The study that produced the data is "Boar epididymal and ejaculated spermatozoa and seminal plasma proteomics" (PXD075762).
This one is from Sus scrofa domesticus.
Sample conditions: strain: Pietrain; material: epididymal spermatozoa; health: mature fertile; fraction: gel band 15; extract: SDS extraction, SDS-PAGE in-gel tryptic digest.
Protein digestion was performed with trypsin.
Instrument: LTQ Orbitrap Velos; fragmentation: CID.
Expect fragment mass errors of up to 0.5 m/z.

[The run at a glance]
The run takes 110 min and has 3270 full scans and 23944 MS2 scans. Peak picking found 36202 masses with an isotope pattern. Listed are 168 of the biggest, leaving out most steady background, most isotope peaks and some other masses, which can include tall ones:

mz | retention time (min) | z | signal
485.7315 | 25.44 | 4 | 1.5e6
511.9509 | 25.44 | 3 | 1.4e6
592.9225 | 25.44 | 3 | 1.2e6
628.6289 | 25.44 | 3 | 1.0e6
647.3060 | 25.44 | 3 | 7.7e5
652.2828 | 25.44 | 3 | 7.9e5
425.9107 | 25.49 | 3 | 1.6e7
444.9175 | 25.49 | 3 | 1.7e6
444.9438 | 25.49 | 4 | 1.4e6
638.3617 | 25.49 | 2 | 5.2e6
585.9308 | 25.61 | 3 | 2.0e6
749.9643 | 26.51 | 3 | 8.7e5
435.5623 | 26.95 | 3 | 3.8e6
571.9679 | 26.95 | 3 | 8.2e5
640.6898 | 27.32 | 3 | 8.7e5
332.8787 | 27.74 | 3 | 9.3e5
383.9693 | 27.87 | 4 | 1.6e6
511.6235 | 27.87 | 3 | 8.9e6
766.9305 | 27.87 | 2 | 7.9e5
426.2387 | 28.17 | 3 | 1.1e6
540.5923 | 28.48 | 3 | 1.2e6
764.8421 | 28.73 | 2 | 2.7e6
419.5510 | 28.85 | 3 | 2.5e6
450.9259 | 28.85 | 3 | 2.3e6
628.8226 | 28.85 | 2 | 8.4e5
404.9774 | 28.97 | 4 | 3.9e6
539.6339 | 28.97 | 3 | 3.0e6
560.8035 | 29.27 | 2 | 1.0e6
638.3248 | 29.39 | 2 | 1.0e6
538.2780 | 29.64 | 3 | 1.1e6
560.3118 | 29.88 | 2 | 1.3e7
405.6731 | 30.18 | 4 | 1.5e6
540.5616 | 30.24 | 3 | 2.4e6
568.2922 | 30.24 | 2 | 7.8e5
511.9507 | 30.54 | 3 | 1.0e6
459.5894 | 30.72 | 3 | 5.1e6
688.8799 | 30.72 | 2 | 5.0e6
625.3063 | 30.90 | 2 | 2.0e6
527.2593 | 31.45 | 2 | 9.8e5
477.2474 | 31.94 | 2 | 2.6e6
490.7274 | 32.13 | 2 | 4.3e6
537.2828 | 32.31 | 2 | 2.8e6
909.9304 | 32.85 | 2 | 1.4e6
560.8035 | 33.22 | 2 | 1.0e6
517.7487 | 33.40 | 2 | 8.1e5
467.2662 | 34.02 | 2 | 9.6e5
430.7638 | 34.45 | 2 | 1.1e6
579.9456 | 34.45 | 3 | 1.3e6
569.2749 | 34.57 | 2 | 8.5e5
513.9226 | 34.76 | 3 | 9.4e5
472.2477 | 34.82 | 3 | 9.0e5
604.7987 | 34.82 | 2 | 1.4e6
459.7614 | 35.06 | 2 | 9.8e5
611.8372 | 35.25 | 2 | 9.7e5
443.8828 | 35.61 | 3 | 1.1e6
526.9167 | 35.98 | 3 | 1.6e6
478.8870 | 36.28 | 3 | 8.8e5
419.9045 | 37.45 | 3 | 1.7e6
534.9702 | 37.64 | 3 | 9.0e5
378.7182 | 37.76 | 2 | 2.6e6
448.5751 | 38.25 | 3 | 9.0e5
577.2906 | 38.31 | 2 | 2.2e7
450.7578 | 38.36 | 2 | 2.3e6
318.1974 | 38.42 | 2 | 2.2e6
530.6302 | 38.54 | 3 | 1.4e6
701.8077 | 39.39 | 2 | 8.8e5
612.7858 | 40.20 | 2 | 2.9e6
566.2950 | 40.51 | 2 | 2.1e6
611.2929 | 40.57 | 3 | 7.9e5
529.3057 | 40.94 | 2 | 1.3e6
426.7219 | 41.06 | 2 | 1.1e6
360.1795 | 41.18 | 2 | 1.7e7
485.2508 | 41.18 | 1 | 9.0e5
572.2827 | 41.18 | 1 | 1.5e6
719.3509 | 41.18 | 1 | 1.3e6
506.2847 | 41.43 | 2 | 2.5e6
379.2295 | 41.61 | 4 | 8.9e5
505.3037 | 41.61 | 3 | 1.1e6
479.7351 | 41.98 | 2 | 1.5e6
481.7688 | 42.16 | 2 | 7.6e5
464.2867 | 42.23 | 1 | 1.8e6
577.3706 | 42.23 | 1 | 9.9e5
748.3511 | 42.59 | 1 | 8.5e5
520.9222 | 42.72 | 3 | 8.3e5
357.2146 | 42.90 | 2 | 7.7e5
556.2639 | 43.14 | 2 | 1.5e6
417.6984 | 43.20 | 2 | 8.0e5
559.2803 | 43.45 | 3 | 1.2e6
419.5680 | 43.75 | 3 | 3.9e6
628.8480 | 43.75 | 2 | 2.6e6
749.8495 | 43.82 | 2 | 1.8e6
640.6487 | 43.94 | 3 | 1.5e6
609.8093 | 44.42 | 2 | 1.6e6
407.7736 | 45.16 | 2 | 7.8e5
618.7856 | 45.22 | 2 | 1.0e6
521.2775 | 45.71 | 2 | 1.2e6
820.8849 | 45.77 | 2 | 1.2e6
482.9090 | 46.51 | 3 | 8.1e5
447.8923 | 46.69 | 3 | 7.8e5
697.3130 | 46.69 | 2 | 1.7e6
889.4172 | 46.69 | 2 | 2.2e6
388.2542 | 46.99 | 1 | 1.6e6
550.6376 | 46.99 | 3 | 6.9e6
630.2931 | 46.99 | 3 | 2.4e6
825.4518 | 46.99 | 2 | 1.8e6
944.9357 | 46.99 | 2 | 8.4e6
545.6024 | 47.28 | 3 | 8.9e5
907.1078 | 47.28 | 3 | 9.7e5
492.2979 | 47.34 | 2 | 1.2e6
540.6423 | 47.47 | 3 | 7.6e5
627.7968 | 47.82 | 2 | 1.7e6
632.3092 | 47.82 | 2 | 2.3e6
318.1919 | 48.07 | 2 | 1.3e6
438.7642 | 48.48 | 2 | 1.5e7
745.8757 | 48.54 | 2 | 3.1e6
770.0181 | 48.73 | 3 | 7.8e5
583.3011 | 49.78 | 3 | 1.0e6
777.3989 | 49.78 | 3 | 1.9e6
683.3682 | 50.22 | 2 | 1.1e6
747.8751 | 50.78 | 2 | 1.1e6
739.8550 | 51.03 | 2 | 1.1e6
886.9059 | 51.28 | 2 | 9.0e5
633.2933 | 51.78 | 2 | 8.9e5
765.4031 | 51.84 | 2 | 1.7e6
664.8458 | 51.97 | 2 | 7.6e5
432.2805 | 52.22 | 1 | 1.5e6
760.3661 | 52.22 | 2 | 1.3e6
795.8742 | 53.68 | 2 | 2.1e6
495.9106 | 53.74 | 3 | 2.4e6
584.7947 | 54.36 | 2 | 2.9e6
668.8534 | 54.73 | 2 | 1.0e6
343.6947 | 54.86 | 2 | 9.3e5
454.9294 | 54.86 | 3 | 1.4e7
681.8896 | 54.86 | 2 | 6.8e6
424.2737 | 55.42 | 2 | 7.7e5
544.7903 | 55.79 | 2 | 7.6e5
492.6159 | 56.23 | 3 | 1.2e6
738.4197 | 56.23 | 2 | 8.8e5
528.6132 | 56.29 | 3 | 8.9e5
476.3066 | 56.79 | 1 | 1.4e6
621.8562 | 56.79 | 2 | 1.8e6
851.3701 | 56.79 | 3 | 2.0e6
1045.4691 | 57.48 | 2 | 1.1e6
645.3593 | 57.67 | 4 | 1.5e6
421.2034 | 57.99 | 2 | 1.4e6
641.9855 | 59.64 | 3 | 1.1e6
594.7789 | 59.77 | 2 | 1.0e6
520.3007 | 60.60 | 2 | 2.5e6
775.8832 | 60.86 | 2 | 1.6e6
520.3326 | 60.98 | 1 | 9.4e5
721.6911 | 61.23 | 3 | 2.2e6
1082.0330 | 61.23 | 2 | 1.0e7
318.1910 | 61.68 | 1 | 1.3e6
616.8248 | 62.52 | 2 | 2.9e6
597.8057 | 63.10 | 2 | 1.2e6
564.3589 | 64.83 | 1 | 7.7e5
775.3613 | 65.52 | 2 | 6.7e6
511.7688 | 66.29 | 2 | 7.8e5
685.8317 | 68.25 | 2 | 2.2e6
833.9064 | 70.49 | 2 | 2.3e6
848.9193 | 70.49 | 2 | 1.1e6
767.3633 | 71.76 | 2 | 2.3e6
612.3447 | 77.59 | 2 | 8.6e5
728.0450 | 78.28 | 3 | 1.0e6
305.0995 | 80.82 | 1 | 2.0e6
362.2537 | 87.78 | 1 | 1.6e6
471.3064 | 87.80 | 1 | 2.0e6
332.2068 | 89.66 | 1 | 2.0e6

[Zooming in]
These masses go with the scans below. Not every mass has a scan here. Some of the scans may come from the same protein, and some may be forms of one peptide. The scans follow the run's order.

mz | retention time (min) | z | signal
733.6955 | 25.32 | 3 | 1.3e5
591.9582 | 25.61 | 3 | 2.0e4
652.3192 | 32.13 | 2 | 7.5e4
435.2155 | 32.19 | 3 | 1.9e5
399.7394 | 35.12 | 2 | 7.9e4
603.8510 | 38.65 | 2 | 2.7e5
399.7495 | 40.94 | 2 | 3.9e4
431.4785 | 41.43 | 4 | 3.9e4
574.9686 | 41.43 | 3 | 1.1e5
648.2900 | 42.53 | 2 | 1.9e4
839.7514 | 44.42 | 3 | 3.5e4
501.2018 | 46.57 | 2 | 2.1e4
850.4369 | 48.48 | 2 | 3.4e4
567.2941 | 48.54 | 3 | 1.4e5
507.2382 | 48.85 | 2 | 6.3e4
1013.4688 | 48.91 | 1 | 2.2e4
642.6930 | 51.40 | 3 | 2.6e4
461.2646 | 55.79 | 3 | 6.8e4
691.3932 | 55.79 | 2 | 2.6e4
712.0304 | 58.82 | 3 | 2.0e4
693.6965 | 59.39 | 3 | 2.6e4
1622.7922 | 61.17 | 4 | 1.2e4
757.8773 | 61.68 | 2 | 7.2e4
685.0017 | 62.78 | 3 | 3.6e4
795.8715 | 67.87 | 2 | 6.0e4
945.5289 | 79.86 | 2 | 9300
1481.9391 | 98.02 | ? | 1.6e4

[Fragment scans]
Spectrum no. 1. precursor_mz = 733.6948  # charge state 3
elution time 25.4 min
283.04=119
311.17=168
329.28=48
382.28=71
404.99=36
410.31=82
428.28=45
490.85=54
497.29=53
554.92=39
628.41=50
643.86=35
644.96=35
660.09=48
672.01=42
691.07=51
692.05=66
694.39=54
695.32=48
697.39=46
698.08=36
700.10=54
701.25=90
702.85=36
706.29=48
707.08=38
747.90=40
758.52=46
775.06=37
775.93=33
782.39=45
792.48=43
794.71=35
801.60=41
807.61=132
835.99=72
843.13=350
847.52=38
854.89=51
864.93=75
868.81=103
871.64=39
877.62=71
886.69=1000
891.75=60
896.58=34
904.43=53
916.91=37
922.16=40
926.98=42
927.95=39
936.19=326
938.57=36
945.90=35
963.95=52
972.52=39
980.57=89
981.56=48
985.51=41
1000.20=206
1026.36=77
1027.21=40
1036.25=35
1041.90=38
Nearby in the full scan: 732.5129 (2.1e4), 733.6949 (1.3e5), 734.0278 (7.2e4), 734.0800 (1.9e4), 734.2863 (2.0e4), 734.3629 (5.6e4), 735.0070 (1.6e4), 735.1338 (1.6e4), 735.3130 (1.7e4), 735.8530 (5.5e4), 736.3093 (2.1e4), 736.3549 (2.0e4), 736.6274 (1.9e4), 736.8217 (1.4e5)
Peptide: EAGAVSATQM(ox)EKPTSPSVQKH
Match probability: 0.99
From: Membrane cofactor protein (LOC100736569, A0A8D1VQH9)
Assigned peaks: 886.69 = y16 2+, 843.13 = y15 2+, 936.19 = y17 2+, 1000.20 = y19 2+, 311.17 = b4-H2O, 807.61 = y14 2+, 980.57 = y9, 410.31 = b5-H2O, 329.28 = b4, 981.56 = y9 M+1, 782.39 = y7, 428.28 = b5, 554.92 = y10 2+

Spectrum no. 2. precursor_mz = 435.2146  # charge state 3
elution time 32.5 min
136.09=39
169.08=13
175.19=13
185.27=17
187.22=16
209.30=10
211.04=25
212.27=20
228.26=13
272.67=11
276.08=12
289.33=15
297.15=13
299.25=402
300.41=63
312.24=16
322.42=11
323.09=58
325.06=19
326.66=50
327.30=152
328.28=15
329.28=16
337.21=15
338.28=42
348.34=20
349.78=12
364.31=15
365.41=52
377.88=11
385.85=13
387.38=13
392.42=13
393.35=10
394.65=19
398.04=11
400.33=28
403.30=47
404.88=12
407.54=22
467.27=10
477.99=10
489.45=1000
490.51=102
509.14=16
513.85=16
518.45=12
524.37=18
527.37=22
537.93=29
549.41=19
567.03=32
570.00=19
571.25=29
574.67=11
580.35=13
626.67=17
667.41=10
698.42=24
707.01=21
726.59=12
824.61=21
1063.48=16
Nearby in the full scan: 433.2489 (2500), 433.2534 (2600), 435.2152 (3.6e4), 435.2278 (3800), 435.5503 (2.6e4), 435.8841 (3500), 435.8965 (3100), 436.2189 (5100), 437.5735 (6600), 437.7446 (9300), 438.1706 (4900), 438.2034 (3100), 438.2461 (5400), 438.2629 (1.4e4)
Peptide: YYPGDKIEYR
Match probability: 0.95
From: Membrane cofactor protein (LOC100736569, A0A8D1VQH9)
Assigned peaks: 489.45 = y8 2+, 299.25 = a2, 327.30 = b2, 326.66 = y8 3+, 403.30 = y6-H2O 2+, 338.28 = y2, 571.25 = y9 2+

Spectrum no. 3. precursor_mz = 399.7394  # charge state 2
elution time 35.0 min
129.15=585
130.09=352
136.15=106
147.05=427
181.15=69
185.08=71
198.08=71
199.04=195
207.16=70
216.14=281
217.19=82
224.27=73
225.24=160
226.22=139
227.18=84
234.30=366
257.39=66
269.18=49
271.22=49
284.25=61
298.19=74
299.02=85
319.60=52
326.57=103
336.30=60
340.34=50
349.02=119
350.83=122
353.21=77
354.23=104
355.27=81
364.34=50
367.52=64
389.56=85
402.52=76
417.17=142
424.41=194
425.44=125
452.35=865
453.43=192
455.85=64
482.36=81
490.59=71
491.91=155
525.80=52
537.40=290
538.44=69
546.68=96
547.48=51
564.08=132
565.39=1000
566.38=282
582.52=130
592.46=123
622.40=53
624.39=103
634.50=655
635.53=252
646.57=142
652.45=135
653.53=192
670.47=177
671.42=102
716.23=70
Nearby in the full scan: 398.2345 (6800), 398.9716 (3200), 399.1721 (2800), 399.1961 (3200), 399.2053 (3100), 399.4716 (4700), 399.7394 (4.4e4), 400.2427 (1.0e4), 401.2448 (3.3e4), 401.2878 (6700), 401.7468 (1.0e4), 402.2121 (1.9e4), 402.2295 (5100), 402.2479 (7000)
Peptide: KPEPLSK
Match probability: 0.99
From: DUF5577 domain-containing protein (C6H19orf47, A0A4X1SR49)
Assigned peaks: 565.39 = b5, 452.35 = b4, 634.50 = b6-H2O, 129.15 = y1-H2O, 147.05 = y1, 234.30 = y2, 537.40 = a5, 566.38 = b5 M+1, 635.53 = b6-H2O M+1, 453.43 = b4 M+1, 670.47 = y6, 226.22 = b2, 652.45 = b6, 671.42 = y6 M+1, 355.27 = b3

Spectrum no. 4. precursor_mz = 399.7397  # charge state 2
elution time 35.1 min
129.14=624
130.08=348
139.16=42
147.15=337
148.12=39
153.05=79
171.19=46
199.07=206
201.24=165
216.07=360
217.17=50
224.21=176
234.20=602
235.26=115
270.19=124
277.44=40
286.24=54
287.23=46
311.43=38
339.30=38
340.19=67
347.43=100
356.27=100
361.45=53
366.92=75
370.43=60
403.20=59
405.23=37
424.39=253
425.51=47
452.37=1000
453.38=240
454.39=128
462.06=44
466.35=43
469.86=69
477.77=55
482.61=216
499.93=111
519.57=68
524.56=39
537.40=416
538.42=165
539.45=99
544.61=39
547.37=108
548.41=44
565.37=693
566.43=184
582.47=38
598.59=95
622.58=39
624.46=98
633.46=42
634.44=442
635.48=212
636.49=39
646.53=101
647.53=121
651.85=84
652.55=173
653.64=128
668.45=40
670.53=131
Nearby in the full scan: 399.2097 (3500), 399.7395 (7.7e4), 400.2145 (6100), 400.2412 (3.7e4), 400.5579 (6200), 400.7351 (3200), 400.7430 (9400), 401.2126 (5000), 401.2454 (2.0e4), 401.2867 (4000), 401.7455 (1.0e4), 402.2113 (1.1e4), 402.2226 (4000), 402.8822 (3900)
Same precursor as scan 3 and at about the same time. Recurring here: that scan's b4, b5, y1, y2 and y6.
Peptide: KPEPLSK
Match probability: 0.85
Alternative assignments: other (0.15)
From: DUF5577 domain-containing protein (C6H19orf47, A0A4X1SR49)
Assigned peaks: 452.37 = b4, 565.37 = b5, 129.14 = y1-H2O, 234.20 = y2, 634.44 = b6-H2O, 147.15 = y1, 453.38 = b4 M+1, 635.48 = b6-H2O M+1, 566.43 = b5 M+1, 670.53 = y6, 547.37 = b5-H2O, 347.43 = y3, 624.46 = a6

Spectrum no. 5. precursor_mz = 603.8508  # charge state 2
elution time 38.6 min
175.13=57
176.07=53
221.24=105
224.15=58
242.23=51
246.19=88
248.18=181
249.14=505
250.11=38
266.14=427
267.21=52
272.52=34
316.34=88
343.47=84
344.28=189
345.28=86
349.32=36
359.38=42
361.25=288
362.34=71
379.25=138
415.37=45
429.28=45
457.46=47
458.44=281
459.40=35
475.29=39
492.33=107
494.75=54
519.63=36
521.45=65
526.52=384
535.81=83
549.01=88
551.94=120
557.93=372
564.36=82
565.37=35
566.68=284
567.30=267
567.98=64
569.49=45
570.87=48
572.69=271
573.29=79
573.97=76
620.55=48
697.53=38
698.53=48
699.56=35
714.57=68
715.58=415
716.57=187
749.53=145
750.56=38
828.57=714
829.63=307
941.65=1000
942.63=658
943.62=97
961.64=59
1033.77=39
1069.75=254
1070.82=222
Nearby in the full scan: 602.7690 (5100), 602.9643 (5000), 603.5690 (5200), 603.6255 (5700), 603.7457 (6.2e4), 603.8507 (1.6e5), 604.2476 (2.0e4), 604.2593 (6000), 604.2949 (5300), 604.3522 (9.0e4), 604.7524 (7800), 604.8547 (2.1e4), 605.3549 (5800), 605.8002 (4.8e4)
Peptide: HQIIQELVAR
Match probability: 0.99
From: Schlafen like 1 (A0A4X1W6J4)
Assigned peaks: 941.65 = y8, 828.57 = y7, 942.63 = y8 M+1, 249.14 = b2-NH3, 266.14 = b2, 715.58 = y6, 526.52 = y9-H2O 2+, 829.63 = y7 M+1, 361.25 = b3-H2O, 458.44 = y4, 1069.75 = y9, 716.57 = y6 M+1, 248.18 = b2-H2O, 749.53 = b6, 379.25 = b3, 492.33 = b4, 246.19 = y2, 345.28 = y3, 961.64 = b8, 175.13 = y1, 620.55 = b5, 698.53 = y6-NH3, 569.49 = y5-H2O, 475.29 = b4-NH3, 697.53 = y6-H2O, 750.56 = b6 M+1, 459.40 = y4 M+1

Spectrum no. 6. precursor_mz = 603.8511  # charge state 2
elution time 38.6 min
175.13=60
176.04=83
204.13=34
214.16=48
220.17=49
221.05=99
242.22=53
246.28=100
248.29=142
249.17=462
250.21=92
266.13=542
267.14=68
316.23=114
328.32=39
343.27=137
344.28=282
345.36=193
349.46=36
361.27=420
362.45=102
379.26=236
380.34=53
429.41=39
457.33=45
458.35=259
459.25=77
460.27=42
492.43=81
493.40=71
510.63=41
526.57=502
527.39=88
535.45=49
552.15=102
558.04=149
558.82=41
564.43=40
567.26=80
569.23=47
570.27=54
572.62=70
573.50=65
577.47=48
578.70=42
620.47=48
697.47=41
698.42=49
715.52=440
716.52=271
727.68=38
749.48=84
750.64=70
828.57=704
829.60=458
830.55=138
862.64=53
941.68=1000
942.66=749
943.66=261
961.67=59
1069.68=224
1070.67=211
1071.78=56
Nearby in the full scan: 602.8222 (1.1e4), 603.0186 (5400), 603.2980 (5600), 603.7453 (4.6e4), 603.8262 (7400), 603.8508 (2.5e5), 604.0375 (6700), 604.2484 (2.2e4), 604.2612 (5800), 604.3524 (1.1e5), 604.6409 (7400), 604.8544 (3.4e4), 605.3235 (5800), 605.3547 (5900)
The same precursor as scan 5 and at about the same time. The peaks in common include that scan's b8, y1, y2, y4, y6, y7, y8 and y9.
Peptide: HQIIQELVAR
Match probability: 0.99
From: Schlafen like 1 (A0A4X1W6J4)
Assigned peaks: 941.68 = y8, 942.66 = y8 M+1, 828.57 = y7, 266.13 = b2, 526.57 = y9-H2O 2+, 249.17 = b2-NH3, 829.60 = y7 M+1, 715.52 = y6, 361.27 = b3-H2O, 458.35 = y4, 379.26 = b3, 1069.68 = y9, 248.29 = b2-H2O, 362.45 = b3-H2O M+1, 246.28 = y2, 749.48 = b6, 492.43 = b4, 459.25 = y4 M+1, 175.13 = y1, 961.67 = b8, 862.64 = b7, 380.34 = b3 M+1, 535.45 = y9 2+, 698.42 = y6-NH3, 620.47 = b5, 697.47 = y6-H2O, 328.32 = y3-NH3

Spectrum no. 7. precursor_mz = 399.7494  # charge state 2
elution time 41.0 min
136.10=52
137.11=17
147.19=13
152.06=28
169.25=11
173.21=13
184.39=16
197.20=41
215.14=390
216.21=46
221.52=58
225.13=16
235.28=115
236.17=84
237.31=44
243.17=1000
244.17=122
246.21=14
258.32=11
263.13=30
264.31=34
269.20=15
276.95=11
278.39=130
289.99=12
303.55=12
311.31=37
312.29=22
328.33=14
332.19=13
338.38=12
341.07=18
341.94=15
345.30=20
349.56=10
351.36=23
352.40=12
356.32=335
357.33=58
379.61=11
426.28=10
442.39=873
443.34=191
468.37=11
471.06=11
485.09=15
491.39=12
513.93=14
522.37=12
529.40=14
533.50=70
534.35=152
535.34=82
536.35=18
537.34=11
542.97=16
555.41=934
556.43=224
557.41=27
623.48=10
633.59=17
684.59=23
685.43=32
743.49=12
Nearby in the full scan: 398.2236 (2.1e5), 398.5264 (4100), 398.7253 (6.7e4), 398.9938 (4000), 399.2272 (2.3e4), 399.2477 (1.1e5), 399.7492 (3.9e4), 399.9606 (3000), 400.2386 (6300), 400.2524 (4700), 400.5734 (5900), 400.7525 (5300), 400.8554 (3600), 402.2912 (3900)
Peptide: LELPVAR picked at isotope +1
Match probability: 0.99
From: Schlafen like 1 (A0A4X1W6J4)
Assigned peaks: 243.17 = b2, 555.41 = y5, 442.39 = y4, 215.14 = a2, 356.32 = b3, 556.43 = y5 M+1, 443.34 = y4 M+1, 534.35 = b5-H2O, 278.39 = y5 2+, 357.33 = b3 M+1, 684.59 = y6, 345.30 = y3

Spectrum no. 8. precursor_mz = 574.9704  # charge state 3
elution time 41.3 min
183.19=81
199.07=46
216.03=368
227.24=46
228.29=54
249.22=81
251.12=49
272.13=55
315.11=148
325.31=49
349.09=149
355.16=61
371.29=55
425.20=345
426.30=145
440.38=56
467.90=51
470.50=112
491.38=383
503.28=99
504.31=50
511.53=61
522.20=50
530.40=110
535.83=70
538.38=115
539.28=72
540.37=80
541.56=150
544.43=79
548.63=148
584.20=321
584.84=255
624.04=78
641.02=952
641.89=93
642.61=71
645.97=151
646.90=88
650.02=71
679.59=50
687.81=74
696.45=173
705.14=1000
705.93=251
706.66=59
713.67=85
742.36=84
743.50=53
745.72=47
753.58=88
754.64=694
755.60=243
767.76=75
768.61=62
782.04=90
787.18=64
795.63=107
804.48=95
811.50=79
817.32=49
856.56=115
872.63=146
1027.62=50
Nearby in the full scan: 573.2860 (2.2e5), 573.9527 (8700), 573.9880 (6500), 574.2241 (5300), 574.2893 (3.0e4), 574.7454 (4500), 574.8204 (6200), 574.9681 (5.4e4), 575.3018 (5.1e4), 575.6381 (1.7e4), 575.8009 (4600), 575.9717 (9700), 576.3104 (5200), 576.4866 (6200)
Peptide: TNVKLWGIDRDSYR
Match probability: 0.99
From: a variant or close relative of cAMP-dependent protein kinase type I-alpha regulatory subunit (PRKAR1A, P07802)
Assigned peaks: 705.14 = y11 2+, 641.02 = y10 2+, 754.64 = y12 2+, 491.38 = y8 2+, 216.03 = b2, 425.20 = y3, 584.20 = y9 2+, 696.45 = y5, 541.56 = y13 3+, 315.11 = b3, 538.38 = b5-H2O, 470.50 = y11 3+, 503.28 = y12 3+, 742.36 = b6, 540.37 = y4, 650.02 = b11 2+, 743.50 = b6 M+1, 1027.62 = b9, 522.20 = y4-H2O, 199.07 = b2-NH3

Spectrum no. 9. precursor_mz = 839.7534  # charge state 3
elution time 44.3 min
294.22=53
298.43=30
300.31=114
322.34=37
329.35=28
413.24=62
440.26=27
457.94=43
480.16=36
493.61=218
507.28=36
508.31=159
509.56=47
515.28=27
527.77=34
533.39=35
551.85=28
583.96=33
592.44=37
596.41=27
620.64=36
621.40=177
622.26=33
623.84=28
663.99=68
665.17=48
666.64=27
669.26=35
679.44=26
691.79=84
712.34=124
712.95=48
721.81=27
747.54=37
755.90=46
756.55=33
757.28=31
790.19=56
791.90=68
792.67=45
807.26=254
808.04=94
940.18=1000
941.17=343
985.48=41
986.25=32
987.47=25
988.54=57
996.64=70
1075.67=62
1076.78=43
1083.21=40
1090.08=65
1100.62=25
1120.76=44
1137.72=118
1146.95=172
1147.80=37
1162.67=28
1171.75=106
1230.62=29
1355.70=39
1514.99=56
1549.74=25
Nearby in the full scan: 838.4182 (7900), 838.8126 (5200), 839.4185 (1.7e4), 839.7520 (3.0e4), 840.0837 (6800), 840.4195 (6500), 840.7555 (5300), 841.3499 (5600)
Peptide: QPLGELPAEASPPEDAGAEAAPSRR picked at isotope +1
Match probability: 0.90
From: Schlafen like 1 (A0A4X1W6J4)
Assigned peaks: 940.18 = y19 2+, 493.61 = y10 2+, 508.31 = b5-NH3, 712.34 = y14 2+, 1171.75 = b24 2+, 996.64 = y20 2+, 663.99 = y13 2+, 988.54 = b10-H2O, 755.90 = y15 2+, 457.94 = y9 2+, 985.48 = y10, 507.28 = b5-H2O, 329.35 = y6 2+, 515.28 = y4, 1100.62 = y11

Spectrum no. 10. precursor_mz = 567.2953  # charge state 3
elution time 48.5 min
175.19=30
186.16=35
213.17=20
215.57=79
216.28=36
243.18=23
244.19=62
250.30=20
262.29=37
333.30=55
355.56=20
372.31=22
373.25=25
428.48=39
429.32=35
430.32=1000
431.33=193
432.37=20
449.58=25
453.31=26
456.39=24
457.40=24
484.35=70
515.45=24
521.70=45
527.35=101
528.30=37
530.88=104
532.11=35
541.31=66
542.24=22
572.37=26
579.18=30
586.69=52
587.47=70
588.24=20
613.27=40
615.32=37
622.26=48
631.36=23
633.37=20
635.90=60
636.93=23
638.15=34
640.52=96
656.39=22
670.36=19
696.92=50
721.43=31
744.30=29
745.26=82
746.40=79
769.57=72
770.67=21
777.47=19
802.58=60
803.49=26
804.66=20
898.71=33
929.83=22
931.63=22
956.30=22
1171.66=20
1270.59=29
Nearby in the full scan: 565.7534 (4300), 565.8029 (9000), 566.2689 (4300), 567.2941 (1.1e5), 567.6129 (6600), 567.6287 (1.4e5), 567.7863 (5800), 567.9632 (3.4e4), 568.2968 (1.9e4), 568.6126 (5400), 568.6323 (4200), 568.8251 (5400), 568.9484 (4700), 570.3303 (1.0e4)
Peptide: GKELVLEEGWEPASR
Match probability: 0.99
From: Schlafen like 1 (A0A4X1W6J4)
Assigned peaks: 430.32 = y4, 431.33 = y4 M+1, 530.88 = y9 2+, 527.35 = b5, 640.52 = b6, 769.57 = b7, 587.47 = y10 2+, 635.90 = b11 2+, 802.58 = y7, 333.30 = y3, 428.48 = b4, 528.30 = b5 M+1, 262.29 = y2, 186.16 = b2, 898.71 = b8, 175.19 = y1, 803.49 = y7 M+1, 373.25 = y6 2+, 931.63 = y8, 770.67 = b7 M+1

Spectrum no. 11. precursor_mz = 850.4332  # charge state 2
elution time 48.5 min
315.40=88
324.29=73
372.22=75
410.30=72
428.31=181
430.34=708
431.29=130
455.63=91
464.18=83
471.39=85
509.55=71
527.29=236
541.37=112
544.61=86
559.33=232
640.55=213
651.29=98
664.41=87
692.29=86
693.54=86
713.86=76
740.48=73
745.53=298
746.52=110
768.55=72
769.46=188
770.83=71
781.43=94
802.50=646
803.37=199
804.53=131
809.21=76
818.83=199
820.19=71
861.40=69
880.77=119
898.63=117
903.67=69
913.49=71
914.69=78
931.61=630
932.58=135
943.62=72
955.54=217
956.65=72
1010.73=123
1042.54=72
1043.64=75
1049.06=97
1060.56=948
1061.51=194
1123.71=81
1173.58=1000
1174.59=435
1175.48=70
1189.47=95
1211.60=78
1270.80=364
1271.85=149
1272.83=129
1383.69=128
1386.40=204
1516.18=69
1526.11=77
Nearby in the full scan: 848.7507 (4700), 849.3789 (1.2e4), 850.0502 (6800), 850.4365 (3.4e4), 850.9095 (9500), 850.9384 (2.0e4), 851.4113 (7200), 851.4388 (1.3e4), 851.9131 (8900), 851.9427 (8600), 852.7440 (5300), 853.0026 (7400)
The same neutral mass as scan 10, in a different charge state and at about the same time. Recurring here: scan 10's b4, b5, b6, b7, b8, y4, y7 and y8.
Peptide: GKELVLEEGWEPASR
Match probability: 0.99
From: Schlafen like 1 (A0A4X1W6J4)
Assigned peaks: 1173.58 = y10, 1060.56 = y9, 430.34 = y4, 802.50 = y7, 931.61 = y8, 1174.59 = y10 M+1, 1270.80 = b11, 745.53 = y6, 527.29 = b5, 559.33 = y5, 955.54 = b9, 640.55 = b6, 803.37 = y7 M+1, 1061.51 = y9 M+1, 769.46 = b7, 428.31 = b4, 1271.85 = b11 M+1, 932.58 = y8 M+1, 431.29 = y4 M+1, 898.63 = b8, 541.37 = y5-H2O, 746.52 = y6 M+1, 315.40 = b3, 693.54 = y12 2+, 1123.71 = b10-H2O, 1043.64 = y9-NH3, 956.65 = b9 M+1, 1042.54 = y9-H2O, 410.30 = b4-H2O, 913.49 = y8-H2O, 509.55 = b5-H2O

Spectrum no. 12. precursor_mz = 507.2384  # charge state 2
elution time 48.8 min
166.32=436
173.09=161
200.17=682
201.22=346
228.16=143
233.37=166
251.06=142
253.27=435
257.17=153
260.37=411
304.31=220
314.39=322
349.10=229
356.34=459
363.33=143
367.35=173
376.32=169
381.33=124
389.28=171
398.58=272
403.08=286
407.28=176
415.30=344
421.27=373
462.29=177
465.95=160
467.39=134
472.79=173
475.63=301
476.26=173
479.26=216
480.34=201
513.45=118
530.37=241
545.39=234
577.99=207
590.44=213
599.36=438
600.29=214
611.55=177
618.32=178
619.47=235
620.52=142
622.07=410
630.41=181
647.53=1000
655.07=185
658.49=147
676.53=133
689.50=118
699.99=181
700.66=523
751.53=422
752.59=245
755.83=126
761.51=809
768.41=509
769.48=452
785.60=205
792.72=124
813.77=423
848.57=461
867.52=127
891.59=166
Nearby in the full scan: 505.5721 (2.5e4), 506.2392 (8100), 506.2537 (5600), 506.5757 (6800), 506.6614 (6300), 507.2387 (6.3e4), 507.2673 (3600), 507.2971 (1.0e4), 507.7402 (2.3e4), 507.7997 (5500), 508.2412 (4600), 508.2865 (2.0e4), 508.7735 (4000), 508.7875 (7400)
Peptide: NIQQYNSF
Match probability: 0.99
From: cAMP-dependent protein kinase type I-alpha regulatory subunit (PRKAR1A, P07802)
Assigned peaks: 647.53 = b5, 761.51 = b6, 200.17 = a2, 848.57 = b7, 356.34 = b3, 166.32 = y1, 253.27 = y2, 530.37 = y4, 619.47 = a5, 630.41 = b5-NH3, 367.35 = y3, 658.49 = y5, 228.16 = b2, 467.39 = b4-NH3

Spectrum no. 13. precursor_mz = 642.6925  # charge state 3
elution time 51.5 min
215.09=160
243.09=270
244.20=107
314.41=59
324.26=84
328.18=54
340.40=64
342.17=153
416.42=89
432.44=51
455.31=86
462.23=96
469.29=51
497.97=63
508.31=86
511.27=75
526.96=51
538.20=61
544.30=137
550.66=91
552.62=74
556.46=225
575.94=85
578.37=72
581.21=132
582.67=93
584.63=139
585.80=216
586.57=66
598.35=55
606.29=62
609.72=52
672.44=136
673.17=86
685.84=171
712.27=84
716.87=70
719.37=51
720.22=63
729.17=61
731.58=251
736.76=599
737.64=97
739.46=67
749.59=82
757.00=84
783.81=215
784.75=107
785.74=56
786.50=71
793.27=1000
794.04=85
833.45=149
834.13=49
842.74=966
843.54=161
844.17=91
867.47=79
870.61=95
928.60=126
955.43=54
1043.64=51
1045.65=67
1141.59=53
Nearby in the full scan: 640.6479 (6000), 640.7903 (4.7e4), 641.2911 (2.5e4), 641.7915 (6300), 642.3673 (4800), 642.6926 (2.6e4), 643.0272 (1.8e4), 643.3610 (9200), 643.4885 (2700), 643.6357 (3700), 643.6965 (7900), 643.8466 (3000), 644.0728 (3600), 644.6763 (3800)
Peptide: LEVLTAEKEQLQQQLR
Match probability: 0.99
From: Schlafen like 1 (A0A4X1W6J4)
Assigned peaks: 793.27 = y13 2+, 842.74 = y14 2+, 736.76 = y12 2+, 243.09 = b2, 585.80 = y9 2+, 685.84 = y11 2+, 215.09 = a2, 342.17 = b3, 833.45 = y14-H2O 2+, 544.30 = y4, 672.44 = y5, 455.31 = b4, 324.26 = b3-H2O, 1141.59 = b10

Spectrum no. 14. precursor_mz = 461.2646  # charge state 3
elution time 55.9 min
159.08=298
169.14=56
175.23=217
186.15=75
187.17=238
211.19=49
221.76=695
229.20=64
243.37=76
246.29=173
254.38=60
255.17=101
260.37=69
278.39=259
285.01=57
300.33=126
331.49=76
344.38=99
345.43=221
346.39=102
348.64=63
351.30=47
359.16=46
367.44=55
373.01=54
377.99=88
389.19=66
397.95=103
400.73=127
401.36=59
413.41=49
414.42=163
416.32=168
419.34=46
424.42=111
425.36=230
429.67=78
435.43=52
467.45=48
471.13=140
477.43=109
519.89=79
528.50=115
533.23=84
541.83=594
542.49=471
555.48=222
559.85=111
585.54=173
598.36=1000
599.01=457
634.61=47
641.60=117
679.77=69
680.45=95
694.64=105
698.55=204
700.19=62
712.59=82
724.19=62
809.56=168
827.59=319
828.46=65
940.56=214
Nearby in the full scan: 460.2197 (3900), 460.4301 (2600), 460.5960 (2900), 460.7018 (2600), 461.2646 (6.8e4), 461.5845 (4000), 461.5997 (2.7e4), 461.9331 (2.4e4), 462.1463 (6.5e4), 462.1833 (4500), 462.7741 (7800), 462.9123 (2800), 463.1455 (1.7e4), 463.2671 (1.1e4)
Peptide: DALERLELPVAR
Match probability: 0.99
From: Schlafen like 1 (A0A4X1W6J4)
Assigned peaks: 598.36 = y10 2+, 221.76 = y4 2+, 541.83 = y9 2+, 827.59 = b7, 278.39 = y5 2+, 187.17 = b2, 425.36 = y4-NH3, 555.48 = y5, 345.43 = y3, 175.23 = y1, 940.56 = b8, 698.55 = b6, 246.29 = y2, 585.54 = b5, 809.56 = b7-H2O, 414.42 = b7 2+, 471.13 = b8 2+, 300.33 = b3, 424.42 = y4-H2O, 477.43 = y8 2+, 828.46 = b7 M+1, 401.36 = a4, 169.14 = b2-H2O

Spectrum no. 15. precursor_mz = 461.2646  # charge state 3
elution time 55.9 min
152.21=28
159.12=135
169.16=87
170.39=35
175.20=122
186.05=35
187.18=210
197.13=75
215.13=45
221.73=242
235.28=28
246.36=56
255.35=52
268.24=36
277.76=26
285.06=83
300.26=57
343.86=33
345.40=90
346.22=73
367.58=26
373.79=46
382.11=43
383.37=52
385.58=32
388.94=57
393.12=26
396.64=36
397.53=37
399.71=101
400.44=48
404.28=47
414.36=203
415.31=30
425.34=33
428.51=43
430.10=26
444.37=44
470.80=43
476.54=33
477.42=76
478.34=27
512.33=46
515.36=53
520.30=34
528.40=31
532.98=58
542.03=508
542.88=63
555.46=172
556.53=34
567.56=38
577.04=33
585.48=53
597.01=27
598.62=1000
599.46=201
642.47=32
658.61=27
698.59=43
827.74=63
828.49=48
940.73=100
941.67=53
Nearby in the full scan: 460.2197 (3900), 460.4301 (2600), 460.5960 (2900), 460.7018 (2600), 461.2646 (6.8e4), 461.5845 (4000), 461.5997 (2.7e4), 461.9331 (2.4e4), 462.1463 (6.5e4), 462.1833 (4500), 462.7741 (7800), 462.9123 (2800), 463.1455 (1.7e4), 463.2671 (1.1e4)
The same precursor as scan 14 and at about the same time. Recurring here: that scan's y1, y2, y3, y4 2+, y5, y8 2+, y9 2+ and y10 2+.
Peptide: DALERLELPVAR
Match probability: 0.99
From: Schlafen like 1 (A0A4X1W6J4)
Assigned peaks: 598.62 = y10 2+, 542.03 = y9 2+, 221.73 = y4 2+, 187.18 = b2, 414.36 = b7 2+, 555.46 = y5, 159.12 = a2, 175.20 = y1, 399.71 = y7 2+ or y10 3+, 940.73 = b8, 345.40 = y3, 169.16 = b2-H2O, 477.42 = y8 2+, 300.26 = b3, 246.36 = y2, 941.67 = b8 M+1, 585.48 = b5, 698.59 = b6, 556.53 = y5 M+1, 425.34 = y4-NH3

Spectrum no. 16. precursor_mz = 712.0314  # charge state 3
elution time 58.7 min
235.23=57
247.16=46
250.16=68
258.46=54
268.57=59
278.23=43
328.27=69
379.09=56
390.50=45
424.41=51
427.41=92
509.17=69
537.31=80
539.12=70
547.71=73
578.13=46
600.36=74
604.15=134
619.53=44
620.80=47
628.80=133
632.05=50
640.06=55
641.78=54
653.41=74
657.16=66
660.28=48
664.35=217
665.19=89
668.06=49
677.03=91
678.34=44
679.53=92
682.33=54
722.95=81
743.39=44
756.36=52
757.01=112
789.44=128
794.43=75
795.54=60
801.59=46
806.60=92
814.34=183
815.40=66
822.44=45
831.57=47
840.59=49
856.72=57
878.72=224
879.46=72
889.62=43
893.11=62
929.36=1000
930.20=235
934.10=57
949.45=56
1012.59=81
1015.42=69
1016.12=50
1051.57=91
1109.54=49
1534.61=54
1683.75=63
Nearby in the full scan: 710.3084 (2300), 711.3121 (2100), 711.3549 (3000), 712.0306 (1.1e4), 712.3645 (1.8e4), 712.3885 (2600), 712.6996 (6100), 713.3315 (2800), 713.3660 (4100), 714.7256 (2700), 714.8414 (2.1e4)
Peptide: NYTEDAIANDNEAIKLAIR
Match probability: 0.90
From: Proteasome subunit alpha type (A0A8D2BKW8)
Assigned peaks: 929.36 = y17 2+, 878.72 = y16 2+, 664.35 = y12 2+, 814.34 = y15 2+, 628.80 = y11 2+, 789.44 = b7-H2O, 600.36 = y5, 879.46 = b16-H2O 2+, 250.16 = a2, 379.09 = b3, 1534.61 = b14, 756.36 = y14 2+, 278.23 = b2

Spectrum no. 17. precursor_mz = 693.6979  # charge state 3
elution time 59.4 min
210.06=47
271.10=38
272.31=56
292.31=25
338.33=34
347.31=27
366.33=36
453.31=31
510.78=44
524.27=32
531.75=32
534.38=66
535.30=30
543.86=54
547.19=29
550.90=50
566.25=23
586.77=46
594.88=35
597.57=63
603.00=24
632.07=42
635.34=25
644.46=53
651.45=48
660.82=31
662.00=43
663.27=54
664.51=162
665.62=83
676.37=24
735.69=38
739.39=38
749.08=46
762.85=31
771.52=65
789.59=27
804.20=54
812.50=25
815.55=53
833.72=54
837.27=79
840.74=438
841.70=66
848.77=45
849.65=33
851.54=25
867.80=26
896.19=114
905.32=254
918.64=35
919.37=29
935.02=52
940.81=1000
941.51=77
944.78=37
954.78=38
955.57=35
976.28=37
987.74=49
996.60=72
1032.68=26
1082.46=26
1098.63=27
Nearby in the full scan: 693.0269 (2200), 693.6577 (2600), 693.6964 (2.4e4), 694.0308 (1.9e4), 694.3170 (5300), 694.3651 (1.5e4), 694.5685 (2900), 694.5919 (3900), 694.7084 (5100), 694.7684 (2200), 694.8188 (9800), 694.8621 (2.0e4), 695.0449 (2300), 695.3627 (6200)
Peptide: AQAEPLLYETDKGEVFLR
Match probability: 0.99
From: Schlafen like 1 (A0A4X1W6J4)
Assigned peaks: 940.81 = y16 2+, 840.74 = y14 2+, 905.32 = y15 2+, 664.51 = y17-NH3 3+ or y17-H2O 3+, 896.19 = y15-H2O 2+ or b16 2+, 534.38 = y4, 663.27 = y5, 535.30 = y4 M+1

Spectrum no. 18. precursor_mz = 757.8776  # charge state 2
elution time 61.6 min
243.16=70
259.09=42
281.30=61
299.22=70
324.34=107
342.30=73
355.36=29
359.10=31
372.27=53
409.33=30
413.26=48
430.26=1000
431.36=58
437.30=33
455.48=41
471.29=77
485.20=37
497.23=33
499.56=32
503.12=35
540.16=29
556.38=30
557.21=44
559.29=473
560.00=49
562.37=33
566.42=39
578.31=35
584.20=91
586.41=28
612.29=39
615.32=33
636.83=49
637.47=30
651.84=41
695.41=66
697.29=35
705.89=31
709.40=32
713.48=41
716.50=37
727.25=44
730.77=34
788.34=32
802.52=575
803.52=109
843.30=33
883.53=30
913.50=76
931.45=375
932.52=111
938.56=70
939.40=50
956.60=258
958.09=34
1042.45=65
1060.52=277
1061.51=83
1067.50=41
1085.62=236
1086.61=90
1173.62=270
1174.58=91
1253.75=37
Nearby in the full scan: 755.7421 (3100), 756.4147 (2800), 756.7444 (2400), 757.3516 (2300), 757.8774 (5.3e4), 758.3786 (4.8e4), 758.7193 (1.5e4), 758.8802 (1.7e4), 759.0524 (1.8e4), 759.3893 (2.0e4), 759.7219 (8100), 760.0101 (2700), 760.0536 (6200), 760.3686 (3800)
Relative to scan 11, this peptide measures about 185.11 Da lighter. Recurring here: that scan's y4, y5, y7, y8, y9 and y10. Shifted by that mass: scan 11's b4 to 243.16 (b2 here), b5 to 342.30 (b3 here), b6 to 455.48 (b4 here), b7 to 584.20 (b5 here), b8 to 713.48 (b6 here).
Peptide: ELVLEEGWEPASR
Match probability: 0.99
From: Schlafen like 1 (A0A4X1W6J4)
Assigned peaks: 430.26 = y4, 802.52 = y7, 559.29 = y5, 931.45 = y8, 1060.52 = y9, 1173.62 = y10, 956.60 = b8, 1085.62 = b9, 932.52 = y8 M+1, 803.52 = y7 M+1, 324.34 = b3-H2O, 1174.58 = y10 M+1, 584.20 = b5, 1086.61 = b9 M+1, 1061.51 = y9 M+1, 913.50 = y8-H2O, 342.30 = b3, 243.16 = b2, 938.56 = b8-H2O, 695.41 = b6-H2O, 1042.45 = y9-H2O, 431.36 = y4 M+1, 939.40 = b8-H2O M+1, 636.83 = y11 2+, 413.26 = y4-NH3, 1067.50 = b9-H2O, 713.48 = b6, 455.48 = b4, 566.42 = b5-H2O, 1253.75 = b11, 437.30 = b4-H2O, 556.38 = a5

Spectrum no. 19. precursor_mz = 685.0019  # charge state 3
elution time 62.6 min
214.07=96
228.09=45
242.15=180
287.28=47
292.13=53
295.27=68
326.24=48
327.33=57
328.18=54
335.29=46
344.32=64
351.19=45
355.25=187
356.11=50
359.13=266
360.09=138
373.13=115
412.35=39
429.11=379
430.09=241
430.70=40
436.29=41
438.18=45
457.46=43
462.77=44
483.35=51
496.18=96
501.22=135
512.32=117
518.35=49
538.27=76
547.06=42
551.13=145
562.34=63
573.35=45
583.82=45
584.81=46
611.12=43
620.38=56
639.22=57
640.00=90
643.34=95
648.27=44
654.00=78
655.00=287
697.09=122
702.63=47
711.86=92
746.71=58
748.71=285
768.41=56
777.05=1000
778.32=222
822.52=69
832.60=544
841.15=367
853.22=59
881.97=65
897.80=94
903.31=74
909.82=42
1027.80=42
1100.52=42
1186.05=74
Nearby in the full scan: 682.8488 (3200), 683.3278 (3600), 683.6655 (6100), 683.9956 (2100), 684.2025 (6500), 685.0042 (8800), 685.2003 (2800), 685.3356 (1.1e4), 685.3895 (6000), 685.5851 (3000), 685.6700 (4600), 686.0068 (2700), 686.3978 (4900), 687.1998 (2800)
Peptide: DGSIQGPLSVHAIQEWC(cam)R
Match probability: 0.99
From: Schlafen like 1 (A0A4X1W6J4)
Assigned peaks: 777.05 = y13 2+, 429.11 = y10 3+, 841.15 = y14 2+, 748.71 = y12 2+, 778.32 = y5, 355.25 = b4-H2O, 242.15 = b3-H2O, 501.22 = b5, 373.13 = b4, 643.34 = y10 2+, 897.80 = y15 2+, 768.41 = b8, 356.11 = b4-H2O M+1, 702.63 = b14 2+, 335.29 = y2

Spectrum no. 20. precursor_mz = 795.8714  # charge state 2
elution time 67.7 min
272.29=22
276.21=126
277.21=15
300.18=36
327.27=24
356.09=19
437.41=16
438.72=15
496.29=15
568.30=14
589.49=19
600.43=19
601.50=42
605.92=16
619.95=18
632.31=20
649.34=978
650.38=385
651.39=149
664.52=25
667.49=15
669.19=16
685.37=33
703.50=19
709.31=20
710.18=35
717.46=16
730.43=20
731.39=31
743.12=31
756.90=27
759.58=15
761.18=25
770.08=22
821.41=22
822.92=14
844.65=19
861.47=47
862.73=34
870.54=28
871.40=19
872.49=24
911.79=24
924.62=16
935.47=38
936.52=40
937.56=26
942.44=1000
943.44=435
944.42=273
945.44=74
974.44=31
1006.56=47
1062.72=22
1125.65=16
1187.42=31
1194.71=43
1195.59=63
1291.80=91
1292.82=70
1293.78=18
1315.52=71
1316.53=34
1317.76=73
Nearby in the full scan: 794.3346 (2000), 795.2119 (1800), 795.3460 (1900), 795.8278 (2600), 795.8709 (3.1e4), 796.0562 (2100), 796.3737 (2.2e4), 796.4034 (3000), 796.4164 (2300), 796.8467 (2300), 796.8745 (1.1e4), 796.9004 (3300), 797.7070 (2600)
Peptide: C(pyrocam)RPGYLPDPFETR
Match probability: 0.75
Alternative assignments: other (0.25)
From: Membrane cofactor protein (LOC100736569, A0A8D1VQH9), if the peptide is right
Assigned peaks: 942.44 = b8, 649.34 = y5, 943.44 = b8 M+1, 650.38 = y5 M+1, 276.21 = y2, 1291.80 = y11, 1315.52 = b11, 1292.82 = y11 M+1, 861.47 = y7, 1194.71 = y10, 300.18 = b2, 1316.53 = b11 M+1, 974.44 = y8, 272.29 = a2, 632.31 = y5-NH3

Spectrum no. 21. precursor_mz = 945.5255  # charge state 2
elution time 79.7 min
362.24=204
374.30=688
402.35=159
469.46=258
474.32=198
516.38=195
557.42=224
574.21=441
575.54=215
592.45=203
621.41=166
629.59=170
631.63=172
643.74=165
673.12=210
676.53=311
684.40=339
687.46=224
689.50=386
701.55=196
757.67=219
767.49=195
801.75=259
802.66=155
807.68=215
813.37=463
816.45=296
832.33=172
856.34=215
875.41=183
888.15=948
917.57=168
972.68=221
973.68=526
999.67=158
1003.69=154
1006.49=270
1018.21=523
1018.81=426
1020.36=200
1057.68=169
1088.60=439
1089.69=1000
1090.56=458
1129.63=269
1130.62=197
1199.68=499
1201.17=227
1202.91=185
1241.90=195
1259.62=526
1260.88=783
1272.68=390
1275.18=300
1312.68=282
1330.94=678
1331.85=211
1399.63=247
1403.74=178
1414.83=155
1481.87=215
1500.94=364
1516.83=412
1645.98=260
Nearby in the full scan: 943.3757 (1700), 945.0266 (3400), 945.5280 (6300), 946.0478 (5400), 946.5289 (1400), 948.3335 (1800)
Peptide: LYIGLAGLATDVQ(deam)TVAQR
Match probability: 0.80
Alternative assignments: other (0.20)
From: Proteasome subunit beta (PSMB3, A0A4X1UGB1), if the peptide is right
Assigned peaks: 1089.69 = y10, 374.30 = y3, 1330.94 = y13, 1259.62 = y12, 973.68 = b10, 1090.56 = y10 M+1, 574.21 = y5, 1088.60 = b11, 1018.81 = y9, 1516.83 = b15, 1500.94 = y15, 1312.68 = y13-H2O, 801.75 = b8, 557.42 = y5-NH3, 807.68 = y16 2+, 1331.85 = y13 M+1, 362.24 = a3, 1202.91 = y11, 631.63 = b6, 917.57 = y8

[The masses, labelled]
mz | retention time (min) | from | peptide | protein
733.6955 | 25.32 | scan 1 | EAGAVSATQM(ox)EKPTSPSVQKH | Membrane cofactor protein (A0A8D1VQH9)
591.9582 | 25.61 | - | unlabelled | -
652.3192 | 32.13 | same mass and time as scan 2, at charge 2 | YYPGDKIEYR | Membrane cofactor protein (A0A8D1VQH9)
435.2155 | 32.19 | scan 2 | YYPGDKIEYR | Membrane cofactor protein (A0A8D1VQH9)
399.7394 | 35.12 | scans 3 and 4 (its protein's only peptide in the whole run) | KPEPLSK | C6H19orf47 (rests on one peptide)
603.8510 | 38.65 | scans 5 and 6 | HQIIQELVAR | Schlafen like 1 (A0A4X1W6J4)
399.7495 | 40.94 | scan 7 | LELPVAR picked at isotope +1 | Schlafen like 1 (A0A4X1W6J4)
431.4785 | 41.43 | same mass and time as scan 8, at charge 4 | TNVKLWGIDRDSYR | a variant or close relative of PRKAR1A
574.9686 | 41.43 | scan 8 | TNVKLWGIDRDSYR | a variant or close relative of PRKAR1A
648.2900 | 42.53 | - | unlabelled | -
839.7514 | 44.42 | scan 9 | QPLGELPAEASPPEDAGAEAAPSRR picked at isotope +1 | Schlafen like 1 (A0A4X1W6J4)
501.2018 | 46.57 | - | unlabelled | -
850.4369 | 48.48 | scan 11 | GKELVLEEGWEPASR | Schlafen like 1 (A0A4X1W6J4)
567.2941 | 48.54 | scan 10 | GKELVLEEGWEPASR | Schlafen like 1 (A0A4X1W6J4)
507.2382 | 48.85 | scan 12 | NIQQYNSF | PRKAR1A
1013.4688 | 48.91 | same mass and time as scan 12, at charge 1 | NIQQYNSF | PRKAR1A
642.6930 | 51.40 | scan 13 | LEVLTAEKEQLQQQLR | Schlafen like 1 (A0A4X1W6J4)
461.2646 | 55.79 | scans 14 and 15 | DALERLELPVAR | Schlafen like 1 (A0A4X1W6J4)
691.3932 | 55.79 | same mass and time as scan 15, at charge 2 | DALERLELPVAR | Schlafen like 1 (A0A4X1W6J4)
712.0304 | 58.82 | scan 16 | NYTEDAIANDNEAIKLAIR | Proteasome subunit alpha type (A0A8D2BKW8)
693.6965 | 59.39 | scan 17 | AQAEPLLYETDKGEVFLR | Schlafen like 1 (A0A4X1W6J4)
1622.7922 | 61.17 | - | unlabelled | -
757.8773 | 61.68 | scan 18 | ELVLEEGWEPASR | Schlafen like 1 (A0A4X1W6J4)
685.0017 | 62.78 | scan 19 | DGSIQGPLSVHAIQEWC(cam)R | Schlafen like 1 (A0A4X1W6J4)
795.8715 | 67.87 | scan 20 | C(pyrocam)RPGYLPDPFETR (uncertain) | Membrane cofactor protein (A0A8D1VQH9), if the peptide is right
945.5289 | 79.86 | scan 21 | LYIGLAGLATDVQ(deam)TVAQR (uncertain) | PSMB3, if the peptide is right
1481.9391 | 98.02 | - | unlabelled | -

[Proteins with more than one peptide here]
- Scans 1 and 2: 2 peptides of Membrane cofactor protein (LOC100736569, A0A8D1VQH9). These scans cover residues 63-72 and 408-428 of its 428 residues. Scan 20 may belong here too.
- Scans 5, 6, 7, 9, 10, 11, 13, 14, 15, 17, 18 and 19: 9 peptides of Schlafen like 1 (A0A4X1W6J4). These scans cover residues 22-46, 68-79, 118-142, 328-345, 347-364 and 378-393 of its 405 residues.
- Scans 8 and 12: 2 peptides of cAMP-dependent protein kinase type I-alpha regulatory subunit (PRKAR1A, P07802) or of its close relatives.